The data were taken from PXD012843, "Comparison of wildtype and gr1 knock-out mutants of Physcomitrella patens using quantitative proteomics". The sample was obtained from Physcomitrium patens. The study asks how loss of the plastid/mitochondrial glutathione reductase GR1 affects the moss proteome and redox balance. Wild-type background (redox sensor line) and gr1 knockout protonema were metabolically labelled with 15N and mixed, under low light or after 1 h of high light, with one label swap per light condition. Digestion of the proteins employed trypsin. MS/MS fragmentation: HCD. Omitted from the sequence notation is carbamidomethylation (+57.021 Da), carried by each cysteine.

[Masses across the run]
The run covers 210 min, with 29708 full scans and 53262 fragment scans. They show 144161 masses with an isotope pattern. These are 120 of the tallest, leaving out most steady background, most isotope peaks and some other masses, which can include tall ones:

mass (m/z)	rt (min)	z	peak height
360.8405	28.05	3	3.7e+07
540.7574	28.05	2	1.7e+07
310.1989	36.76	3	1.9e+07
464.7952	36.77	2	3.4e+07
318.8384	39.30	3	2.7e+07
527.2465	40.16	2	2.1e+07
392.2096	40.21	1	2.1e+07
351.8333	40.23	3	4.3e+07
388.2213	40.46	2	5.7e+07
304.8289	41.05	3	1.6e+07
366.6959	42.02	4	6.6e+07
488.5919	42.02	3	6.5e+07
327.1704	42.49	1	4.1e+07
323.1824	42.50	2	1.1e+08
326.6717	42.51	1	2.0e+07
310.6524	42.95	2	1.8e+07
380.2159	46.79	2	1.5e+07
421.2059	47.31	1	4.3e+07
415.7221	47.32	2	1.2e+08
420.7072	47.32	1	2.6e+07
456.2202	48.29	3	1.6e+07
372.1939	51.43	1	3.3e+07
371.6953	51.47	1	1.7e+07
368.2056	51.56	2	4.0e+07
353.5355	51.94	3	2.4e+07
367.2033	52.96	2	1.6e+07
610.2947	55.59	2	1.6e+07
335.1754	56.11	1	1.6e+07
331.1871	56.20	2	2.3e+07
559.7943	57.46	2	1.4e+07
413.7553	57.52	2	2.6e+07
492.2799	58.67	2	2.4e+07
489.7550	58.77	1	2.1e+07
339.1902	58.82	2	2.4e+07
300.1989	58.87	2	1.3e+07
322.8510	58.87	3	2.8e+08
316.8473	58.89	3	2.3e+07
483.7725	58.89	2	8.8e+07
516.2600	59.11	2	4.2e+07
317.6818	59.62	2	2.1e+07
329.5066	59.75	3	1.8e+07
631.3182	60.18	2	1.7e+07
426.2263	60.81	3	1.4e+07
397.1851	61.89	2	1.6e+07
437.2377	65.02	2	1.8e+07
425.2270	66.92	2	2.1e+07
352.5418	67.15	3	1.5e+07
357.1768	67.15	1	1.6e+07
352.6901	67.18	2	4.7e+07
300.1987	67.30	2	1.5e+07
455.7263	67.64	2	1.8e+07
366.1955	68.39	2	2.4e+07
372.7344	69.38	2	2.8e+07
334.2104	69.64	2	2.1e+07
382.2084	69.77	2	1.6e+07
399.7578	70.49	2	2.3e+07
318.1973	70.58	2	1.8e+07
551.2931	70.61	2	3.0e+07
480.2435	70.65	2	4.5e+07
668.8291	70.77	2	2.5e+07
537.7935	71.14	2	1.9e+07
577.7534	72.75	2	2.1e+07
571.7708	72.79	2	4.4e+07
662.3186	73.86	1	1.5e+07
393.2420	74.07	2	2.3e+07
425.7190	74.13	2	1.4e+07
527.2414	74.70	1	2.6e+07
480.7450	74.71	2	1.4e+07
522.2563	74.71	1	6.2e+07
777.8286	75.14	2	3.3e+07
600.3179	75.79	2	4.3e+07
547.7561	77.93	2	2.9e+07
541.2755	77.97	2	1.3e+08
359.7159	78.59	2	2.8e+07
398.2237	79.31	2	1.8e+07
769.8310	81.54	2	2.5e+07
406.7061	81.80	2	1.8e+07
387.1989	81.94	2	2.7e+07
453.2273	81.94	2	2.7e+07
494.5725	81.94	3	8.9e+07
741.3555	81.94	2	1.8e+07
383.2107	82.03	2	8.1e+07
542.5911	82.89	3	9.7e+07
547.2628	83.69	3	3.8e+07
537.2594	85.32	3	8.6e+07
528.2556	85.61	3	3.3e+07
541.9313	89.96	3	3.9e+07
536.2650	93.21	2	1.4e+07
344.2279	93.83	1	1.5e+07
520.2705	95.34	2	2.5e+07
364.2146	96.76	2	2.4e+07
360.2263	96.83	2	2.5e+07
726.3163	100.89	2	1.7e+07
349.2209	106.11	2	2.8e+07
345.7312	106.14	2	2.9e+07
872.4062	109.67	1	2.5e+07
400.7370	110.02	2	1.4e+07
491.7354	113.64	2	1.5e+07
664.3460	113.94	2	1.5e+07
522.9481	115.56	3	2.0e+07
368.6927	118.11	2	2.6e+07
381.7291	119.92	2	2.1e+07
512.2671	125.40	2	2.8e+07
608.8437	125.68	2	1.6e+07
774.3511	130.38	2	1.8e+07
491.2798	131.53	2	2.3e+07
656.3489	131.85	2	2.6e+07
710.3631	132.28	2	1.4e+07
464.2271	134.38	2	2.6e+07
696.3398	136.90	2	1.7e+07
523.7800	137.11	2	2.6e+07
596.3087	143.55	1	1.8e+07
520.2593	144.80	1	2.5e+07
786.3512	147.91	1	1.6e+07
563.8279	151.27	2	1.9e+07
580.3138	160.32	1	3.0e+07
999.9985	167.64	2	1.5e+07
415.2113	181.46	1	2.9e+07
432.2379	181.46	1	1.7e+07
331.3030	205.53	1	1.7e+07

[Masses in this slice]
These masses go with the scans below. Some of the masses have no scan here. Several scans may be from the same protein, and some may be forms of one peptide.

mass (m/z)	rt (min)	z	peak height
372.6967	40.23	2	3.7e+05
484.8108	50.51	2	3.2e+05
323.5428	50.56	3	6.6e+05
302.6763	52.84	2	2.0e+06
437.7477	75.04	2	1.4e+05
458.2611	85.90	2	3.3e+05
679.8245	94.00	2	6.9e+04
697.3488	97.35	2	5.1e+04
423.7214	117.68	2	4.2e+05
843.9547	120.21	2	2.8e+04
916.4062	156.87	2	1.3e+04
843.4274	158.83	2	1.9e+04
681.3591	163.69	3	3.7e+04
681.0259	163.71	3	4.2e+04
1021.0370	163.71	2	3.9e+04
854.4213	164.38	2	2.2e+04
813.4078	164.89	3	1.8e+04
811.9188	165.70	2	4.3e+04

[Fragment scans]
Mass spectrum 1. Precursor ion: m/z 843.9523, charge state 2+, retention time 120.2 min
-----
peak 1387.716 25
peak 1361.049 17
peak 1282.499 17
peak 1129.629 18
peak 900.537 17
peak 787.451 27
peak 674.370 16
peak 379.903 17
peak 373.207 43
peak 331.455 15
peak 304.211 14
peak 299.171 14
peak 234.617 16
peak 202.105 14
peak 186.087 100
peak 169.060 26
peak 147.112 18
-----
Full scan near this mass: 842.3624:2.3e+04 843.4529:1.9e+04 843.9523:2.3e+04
Candidate: GQIEETQIIVTTPEK via the M+1 peak, firm
Protein: RNA helicase (LOC112286819, A9RTW1)
Explained peaks:
147.112: y1
169.060: b2-NH3
186.087: b2
299.171: b3
373.207: y3
674.370: y6
787.451: y7
900.537: y8
1129.629: y10
1387.716: y12

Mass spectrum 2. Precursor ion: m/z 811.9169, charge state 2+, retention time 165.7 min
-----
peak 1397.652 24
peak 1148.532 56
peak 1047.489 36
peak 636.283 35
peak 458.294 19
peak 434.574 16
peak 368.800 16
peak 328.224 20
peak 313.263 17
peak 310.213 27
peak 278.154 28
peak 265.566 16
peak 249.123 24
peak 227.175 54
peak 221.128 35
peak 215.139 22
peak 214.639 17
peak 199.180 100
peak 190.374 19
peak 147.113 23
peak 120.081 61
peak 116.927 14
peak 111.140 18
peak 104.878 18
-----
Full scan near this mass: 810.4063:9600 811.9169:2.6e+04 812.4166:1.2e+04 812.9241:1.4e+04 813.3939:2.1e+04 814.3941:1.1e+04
Candidate: LLTFTGSGPIGWDMK, firm
Protein: NADP-dependent glyceraldehyde-3-phosphate dehydrogenase (LOC112284313, A9SS48)
Explained peaks:
120.081: imm F
147.113: y1
199.180: a2
215.139: LT internal
221.128: TF-CO internal
227.175: b2
249.123: TF internal
278.154: y2
310.213: b3-H2O
328.224: b3
636.283: y5
1047.489: y10
1148.532: y11

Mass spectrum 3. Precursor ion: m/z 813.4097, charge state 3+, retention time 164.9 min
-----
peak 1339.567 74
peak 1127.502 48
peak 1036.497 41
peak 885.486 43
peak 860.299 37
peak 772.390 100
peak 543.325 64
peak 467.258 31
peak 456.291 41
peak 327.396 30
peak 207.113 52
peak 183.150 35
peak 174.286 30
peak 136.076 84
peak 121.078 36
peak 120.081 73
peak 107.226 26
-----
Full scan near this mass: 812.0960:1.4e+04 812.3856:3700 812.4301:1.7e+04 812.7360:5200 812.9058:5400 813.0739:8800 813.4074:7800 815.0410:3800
Candidate: AFYAFEHMEVGGVILNDSPALR via the M+2 peak, tentative
Protein: NADP-dependent glyceraldehyde-3-phosphate dehydrogenase (LOC112284313, A9SS48), if the peptide is right
Explained peaks:
120.081: imm F
136.076: imm Y
456.291: y4
543.325: y5
772.390: y7
885.486: y8
1339.567: b12

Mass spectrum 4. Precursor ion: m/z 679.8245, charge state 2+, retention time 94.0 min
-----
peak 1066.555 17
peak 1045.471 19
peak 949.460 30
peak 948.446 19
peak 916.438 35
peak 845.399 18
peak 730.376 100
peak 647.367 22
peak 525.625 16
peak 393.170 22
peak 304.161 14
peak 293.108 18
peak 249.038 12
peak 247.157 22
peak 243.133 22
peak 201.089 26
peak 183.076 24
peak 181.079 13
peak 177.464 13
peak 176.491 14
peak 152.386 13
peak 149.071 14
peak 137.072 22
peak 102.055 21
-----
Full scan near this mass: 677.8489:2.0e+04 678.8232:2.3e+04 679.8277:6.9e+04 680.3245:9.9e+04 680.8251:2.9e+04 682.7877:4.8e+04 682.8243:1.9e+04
Candidate: EALEADPSLEER, firm
Protein: RNA helicase (LOC112286819, A9RTW1)
Explained peaks:
102.055: a1
183.076: b2-H2O
201.089: b2
243.133: LE internal
304.161: y2
730.376: y6
845.399: y7
916.438: y8
1045.471: y9

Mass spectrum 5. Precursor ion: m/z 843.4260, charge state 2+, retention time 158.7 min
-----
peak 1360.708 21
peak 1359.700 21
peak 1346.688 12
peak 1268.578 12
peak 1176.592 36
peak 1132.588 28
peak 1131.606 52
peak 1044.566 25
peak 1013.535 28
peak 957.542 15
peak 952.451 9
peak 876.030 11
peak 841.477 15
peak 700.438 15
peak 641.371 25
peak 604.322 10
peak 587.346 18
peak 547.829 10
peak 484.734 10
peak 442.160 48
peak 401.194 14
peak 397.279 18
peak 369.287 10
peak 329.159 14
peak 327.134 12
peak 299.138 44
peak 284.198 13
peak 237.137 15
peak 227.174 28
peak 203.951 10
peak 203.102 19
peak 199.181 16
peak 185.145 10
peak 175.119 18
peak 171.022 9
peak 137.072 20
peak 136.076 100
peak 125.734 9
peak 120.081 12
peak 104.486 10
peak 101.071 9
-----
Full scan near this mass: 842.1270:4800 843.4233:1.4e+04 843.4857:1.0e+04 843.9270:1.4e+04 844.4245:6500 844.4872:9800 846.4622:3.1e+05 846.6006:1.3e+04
Candidate: YYDLSSQEIGELIR, firm
Protein: RNA helicase (LOC112286819, A9RTW1)
Explained peaks:
101.071: imm Q
136.076: imm Y
175.119: y1
199.181: LI-CO internal
227.174: LI internal
299.138: a2
327.134: b2
442.160: b3
587.346: y5
700.438: y6
957.542: y8
1044.566: y9
1131.606: y10
1359.700: y12
1360.708: y12 13C

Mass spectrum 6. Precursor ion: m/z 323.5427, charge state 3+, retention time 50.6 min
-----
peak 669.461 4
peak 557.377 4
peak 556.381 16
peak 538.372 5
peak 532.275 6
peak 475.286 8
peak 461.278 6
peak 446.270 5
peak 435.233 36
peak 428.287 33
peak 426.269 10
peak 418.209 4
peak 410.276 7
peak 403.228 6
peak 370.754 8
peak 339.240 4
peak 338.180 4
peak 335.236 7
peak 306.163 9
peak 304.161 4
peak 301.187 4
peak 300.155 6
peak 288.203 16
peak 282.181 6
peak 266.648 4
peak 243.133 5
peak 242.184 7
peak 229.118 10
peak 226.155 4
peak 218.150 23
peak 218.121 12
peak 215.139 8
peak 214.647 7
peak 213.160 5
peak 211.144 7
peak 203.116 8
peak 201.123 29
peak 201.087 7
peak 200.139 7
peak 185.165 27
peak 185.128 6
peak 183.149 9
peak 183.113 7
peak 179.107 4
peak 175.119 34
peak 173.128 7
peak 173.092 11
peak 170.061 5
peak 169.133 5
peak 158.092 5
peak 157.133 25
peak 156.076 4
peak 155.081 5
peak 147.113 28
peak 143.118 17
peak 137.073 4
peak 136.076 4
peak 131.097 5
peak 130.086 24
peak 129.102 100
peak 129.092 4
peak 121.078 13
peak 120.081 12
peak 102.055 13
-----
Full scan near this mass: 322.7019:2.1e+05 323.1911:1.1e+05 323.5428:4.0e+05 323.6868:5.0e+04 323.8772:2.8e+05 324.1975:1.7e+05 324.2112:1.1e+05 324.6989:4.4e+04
Candidate: VEALKPIAK, firm
Protein: Probable voltage-gated potassium channel subunit beta (LOC112292766, A9SIQ5)
Explained peaks:
102.055: imm E
129.102: y1-H2O
130.086: y1-NH3
147.113: y1
200.139: y2-H2O
201.123: a2
214.647: y4(2+)
218.150: y2
229.118: b2
282.181: PIA internal
300.155: b3
335.236: y6(2+)
339.240: LKP internal
370.754: y7(2+)
410.276: y4-H2O
426.269: y8-H2O(2+)
428.287: y4
556.381: y5
669.461: y6

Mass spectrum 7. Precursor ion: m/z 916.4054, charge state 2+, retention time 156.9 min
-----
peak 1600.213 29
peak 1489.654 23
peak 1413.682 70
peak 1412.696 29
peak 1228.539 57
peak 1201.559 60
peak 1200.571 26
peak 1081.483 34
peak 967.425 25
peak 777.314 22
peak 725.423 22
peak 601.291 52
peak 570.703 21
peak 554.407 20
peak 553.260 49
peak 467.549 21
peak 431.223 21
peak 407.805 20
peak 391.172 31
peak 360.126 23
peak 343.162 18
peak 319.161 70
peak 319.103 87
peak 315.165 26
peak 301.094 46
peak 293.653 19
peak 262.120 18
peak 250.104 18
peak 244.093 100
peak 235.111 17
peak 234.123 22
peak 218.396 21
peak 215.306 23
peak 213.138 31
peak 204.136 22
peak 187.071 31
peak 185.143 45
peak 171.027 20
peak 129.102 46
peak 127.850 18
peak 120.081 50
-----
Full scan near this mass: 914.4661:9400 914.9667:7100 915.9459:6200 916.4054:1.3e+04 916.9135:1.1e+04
Candidate: DAGVNFFDNAEVYAN[+0.9840]GK, good
Protein: Probable voltage-gated potassium channel subunit beta (LOC112292766, A9SIQ5)
Explained peaks:
120.081: imm F
129.102: y1-H2O
187.071: b2
204.136: y2
244.093: b3
315.165: a4
319.161: y3
343.162: b4
553.260: y5
1081.483: y10
1228.539: y11
1489.654: y13

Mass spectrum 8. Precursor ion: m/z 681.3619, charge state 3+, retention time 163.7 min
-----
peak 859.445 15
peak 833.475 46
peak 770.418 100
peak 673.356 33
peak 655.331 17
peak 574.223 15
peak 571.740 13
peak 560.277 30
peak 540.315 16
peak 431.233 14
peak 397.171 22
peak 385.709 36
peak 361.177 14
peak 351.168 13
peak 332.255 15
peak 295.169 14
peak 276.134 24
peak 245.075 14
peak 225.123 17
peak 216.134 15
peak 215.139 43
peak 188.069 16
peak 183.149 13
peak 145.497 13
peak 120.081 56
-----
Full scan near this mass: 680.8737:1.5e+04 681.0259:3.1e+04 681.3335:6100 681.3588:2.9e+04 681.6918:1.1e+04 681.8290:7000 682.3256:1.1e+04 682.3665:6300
Candidate: GAFIEPTVIEDVPIEANAR via the M+1 peak, good
Protein: NADP-dependent glyceraldehyde-3-phosphate dehydrogenase (LOC112284313, A9SS48)
Explained peaks:
120.081: imm F
245.075: ED internal
276.134: b3
385.709: y7(2+)
431.233: y4
560.277: y5
655.331: PTVIED internal
673.356: y6
770.418: y7

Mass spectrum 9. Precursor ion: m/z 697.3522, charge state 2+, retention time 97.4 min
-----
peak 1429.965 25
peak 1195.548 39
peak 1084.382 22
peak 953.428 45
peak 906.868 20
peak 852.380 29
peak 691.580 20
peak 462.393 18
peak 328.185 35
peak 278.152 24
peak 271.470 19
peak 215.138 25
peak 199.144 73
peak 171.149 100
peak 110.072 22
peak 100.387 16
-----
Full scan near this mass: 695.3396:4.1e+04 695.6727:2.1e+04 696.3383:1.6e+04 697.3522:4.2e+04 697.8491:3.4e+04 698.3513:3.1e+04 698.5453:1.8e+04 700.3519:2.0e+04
Candidate: VVELTGETATDMK, good
Protein: RNA helicase (LOC112286819, A9RTW1)
Explained peaks:
171.149: a2
199.144: b2
215.138: LT internal
278.152: y2
328.185: b3
852.380: y8
953.428: y9
1195.548: y11

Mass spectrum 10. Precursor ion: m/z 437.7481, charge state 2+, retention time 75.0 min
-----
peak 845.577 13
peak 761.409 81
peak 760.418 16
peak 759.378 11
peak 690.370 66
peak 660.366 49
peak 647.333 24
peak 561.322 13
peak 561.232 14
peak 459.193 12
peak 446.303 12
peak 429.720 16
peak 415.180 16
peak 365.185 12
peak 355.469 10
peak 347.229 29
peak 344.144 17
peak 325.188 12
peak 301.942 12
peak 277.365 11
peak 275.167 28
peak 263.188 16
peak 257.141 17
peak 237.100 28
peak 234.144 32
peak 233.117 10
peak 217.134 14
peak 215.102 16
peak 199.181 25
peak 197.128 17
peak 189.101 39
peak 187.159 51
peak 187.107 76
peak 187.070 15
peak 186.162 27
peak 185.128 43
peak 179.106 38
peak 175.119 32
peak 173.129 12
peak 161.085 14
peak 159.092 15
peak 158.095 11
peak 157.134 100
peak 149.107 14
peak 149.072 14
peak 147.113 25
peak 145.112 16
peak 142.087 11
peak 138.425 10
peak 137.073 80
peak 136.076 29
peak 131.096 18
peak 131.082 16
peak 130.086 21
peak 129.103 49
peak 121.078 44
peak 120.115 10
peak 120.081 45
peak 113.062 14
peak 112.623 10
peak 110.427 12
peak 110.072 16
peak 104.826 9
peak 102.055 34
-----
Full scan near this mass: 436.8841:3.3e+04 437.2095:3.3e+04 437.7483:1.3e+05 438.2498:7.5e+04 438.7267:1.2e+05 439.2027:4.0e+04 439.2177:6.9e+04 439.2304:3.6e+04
Candidate: LAEDVLSK, firm
Protein: RNA helicase (LOC112286819, A9RTW1)
Explained peaks:
102.055: imm E
129.103: y1-H2O
130.086: y1-NH3
147.113: y1
157.134: a2
185.128: b2
234.144: y2
344.144: EDV internal
347.229: y3
415.180: AEDV internal
446.303: y4
561.322: y5
690.370: y6
761.409: y7

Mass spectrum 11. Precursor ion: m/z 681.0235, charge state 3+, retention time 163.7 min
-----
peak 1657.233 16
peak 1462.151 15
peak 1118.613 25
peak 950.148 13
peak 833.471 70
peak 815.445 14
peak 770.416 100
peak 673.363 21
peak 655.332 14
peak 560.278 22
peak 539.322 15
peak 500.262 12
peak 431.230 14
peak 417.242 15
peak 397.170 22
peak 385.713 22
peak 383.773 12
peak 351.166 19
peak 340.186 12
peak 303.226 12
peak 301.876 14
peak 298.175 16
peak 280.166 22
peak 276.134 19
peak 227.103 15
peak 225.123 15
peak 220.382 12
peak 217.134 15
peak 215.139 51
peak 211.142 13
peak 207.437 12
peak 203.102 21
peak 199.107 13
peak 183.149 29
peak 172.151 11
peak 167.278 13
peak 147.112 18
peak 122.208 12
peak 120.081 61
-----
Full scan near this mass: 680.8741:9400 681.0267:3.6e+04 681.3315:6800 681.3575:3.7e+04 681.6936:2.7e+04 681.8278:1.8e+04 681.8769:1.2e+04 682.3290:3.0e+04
Candidate: GAFIEPTVIEDVPIEANAR, good
Protein: NADP-dependent glyceraldehyde-3-phosphate dehydrogenase (LOC112284313, A9SS48)
Explained peaks:
120.081: imm F
276.134: b3
280.166: PTV-H2O internal
298.175: PTV internal
340.186: IEP internal
385.713: y7(2+)
560.278: y5
655.332: PTVIED internal
673.363: y6
770.416: y7

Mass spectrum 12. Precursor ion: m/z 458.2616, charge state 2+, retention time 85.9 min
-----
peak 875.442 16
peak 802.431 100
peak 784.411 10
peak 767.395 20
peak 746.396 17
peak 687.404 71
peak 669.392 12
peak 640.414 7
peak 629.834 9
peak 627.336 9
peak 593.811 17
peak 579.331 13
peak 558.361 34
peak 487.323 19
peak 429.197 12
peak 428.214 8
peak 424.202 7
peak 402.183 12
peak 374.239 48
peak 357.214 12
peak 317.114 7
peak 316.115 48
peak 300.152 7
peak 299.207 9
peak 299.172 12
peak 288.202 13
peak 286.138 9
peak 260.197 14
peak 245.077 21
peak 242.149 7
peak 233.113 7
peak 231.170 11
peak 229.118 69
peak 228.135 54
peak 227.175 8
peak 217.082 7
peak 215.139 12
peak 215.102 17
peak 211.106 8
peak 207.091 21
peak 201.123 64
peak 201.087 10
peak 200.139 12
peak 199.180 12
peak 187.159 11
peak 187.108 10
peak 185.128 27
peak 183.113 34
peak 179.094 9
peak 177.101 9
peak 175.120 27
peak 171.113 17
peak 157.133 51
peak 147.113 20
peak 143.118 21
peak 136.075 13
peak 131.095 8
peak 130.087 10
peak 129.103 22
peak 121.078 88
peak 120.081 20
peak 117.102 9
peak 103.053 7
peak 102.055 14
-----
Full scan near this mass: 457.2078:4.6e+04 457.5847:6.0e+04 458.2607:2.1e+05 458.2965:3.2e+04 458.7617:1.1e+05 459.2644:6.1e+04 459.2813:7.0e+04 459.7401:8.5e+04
Candidate: IDEAINLK, firm
Protein: Probable voltage-gated potassium channel subunit beta (LOC112292766, A9SIQ5)
Explained peaks:
102.055: imm E
129.103: y1-H2O
130.087: y1-NH3
147.113: y1
201.123: a2
211.106: b2-H2O
229.118: b2
260.197: y2
299.172: AIN internal
316.115: DEA internal
357.214: y3-NH3
374.239: y3
428.214: EAIN internal
429.197: b4
487.323: y4
558.361: y5
669.392: y6-H2O
687.404: y6
802.431: y7

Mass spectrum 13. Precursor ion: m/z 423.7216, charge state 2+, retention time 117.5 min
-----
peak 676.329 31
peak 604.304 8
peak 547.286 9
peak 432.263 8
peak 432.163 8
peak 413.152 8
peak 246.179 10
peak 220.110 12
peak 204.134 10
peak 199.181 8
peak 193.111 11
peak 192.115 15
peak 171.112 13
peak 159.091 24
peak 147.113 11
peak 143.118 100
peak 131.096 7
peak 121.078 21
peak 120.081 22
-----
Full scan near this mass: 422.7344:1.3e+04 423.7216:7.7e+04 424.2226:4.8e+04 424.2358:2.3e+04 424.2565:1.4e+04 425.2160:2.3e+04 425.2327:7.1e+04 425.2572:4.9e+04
Candidate: GIEDWVK, firm
Protein: NADP-dependent glyceraldehyde-3-phosphate dehydrogenase (LOC112284313, A9SS48)
Explained peaks:
143.118: a2
147.113: y1
159.091: imm W
171.112: b2
246.179: y2
432.263: y3
547.286: y4
676.329: y5

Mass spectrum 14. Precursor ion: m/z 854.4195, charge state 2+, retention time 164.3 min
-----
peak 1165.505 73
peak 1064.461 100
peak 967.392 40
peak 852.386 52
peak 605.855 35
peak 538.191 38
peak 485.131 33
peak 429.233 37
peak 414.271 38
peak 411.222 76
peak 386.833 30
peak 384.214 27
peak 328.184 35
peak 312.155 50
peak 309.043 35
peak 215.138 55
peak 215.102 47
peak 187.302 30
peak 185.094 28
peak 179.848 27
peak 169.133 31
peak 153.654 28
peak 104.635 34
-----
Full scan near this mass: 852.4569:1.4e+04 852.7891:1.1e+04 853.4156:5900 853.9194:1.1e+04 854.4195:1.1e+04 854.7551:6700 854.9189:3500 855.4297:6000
Candidate: VDLTITPDFQWDEK via the M+1 peak, good
Protein: RNA helicase (LOC112286819, A9RTW1)
Explained peaks:
215.102: b2
215.138: LT internal
328.184: b3
411.222: b4-H2O
429.233: b4
852.386: y6
1064.461: y8
1165.505: y9

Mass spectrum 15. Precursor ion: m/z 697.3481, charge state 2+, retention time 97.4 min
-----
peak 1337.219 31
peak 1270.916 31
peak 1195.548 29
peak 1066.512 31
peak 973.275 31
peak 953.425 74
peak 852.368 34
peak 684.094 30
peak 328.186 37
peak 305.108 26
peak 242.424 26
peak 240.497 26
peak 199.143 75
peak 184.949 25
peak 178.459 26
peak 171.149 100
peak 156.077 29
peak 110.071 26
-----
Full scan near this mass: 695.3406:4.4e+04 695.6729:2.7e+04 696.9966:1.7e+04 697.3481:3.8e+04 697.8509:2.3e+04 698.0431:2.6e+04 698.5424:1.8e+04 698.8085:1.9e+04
Same precursor as scan 9 and at about the same time. Recurring here: scan 9's b2, b3, y8, y9 and y11.
Candidate: VVELTGETATDMK, good
Protein: RNA helicase (LOC112286819, A9RTW1)
Explained peaks:
171.149: a2
199.143: b2
328.186: b3
852.368: y8
953.425: y9
1066.512: y10
1195.548: y11

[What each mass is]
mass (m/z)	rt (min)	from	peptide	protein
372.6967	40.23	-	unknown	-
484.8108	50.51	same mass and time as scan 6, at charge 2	VEALKPIAK	Probable voltage-gated potassium channel subunit beta (A9SIQ5)
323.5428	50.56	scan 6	VEALKPIAK	Probable voltage-gated potassium channel subunit beta (A9SIQ5)
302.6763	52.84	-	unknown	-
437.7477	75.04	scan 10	LAEDVLSK	RNA helicase (A9RTW1)
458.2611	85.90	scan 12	IDEAINLK	Probable voltage-gated potassium channel subunit beta (A9SIQ5)
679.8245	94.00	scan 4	EALEADPSLEER	RNA helicase (A9RTW1)
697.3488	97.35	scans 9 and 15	VVELTGETATDMK	RNA helicase (A9RTW1)
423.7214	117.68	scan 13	GIEDWVK	NADP-dependent glyceraldehyde-3-phosphate dehydrogenase (A9SS48)
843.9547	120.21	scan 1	GQIEETQIIVTTPEK via the M+1 peak	RNA helicase (A9RTW1)
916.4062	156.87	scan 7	DAGVNFFDNAEVYAN[+0.9840]GK	Probable voltage-gated potassium channel subunit beta (A9SIQ5)
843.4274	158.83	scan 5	YYDLSSQEIGELIR	RNA helicase (A9RTW1)
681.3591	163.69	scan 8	GAFIEPTVIEDVPIEANAR via the M+1 peak	NADP-dependent glyceraldehyde-3-phosphate dehydrogenase (A9SS48)
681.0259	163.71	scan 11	GAFIEPTVIEDVPIEANAR	NADP-dependent glyceraldehyde-3-phosphate dehydrogenase (A9SS48)
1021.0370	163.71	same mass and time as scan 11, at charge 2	GAFIEPTVIEDVPIEANAR	NADP-dependent glyceraldehyde-3-phosphate dehydrogenase (A9SS48)
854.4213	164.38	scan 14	VDLTITPDFQWDEK via the M+1 peak	RNA helicase (A9RTW1)
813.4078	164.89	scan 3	AFYAFEHMEVGGVILNDSPALR via the M+2 peak (uncertain)	NADP-dependent glyceraldehyde-3-phosphate dehydrogenase (A9SS48), if the peptide is right
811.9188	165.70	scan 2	LLTFTGSGPIGWDMK	NADP-dependent glyceraldehyde-3-phosphate dehydrogenase (A9SS48)

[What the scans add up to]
- Scans 1, 4, 5, 9, 10, 14 and 15: 6 peptides of RNA helicase (LOC112286819, A9RTW1). These scans cover residues 301-308, 608-622, 971-982, 1183-1196, 1230-1243 and 1435-1447 of its 2180 residues.
- Scans 2, 8, 11 and 13: 3 peptides of NADP-dependent glyceraldehyde-3-phosphate dehydrogenase (LOC112284313, A9SS48). These scans cover residues 242-256, 352-358 and 375-393 of its 497 residues. Scan 3 may belong here too.
- Scans 6, 7 and 12: 3 peptides of Probable voltage-gated potassium channel subunit beta (LOC112292766, A9SIQ5). These scans cover residues 42-58, 251-259 and 313-320 of its 323 residues.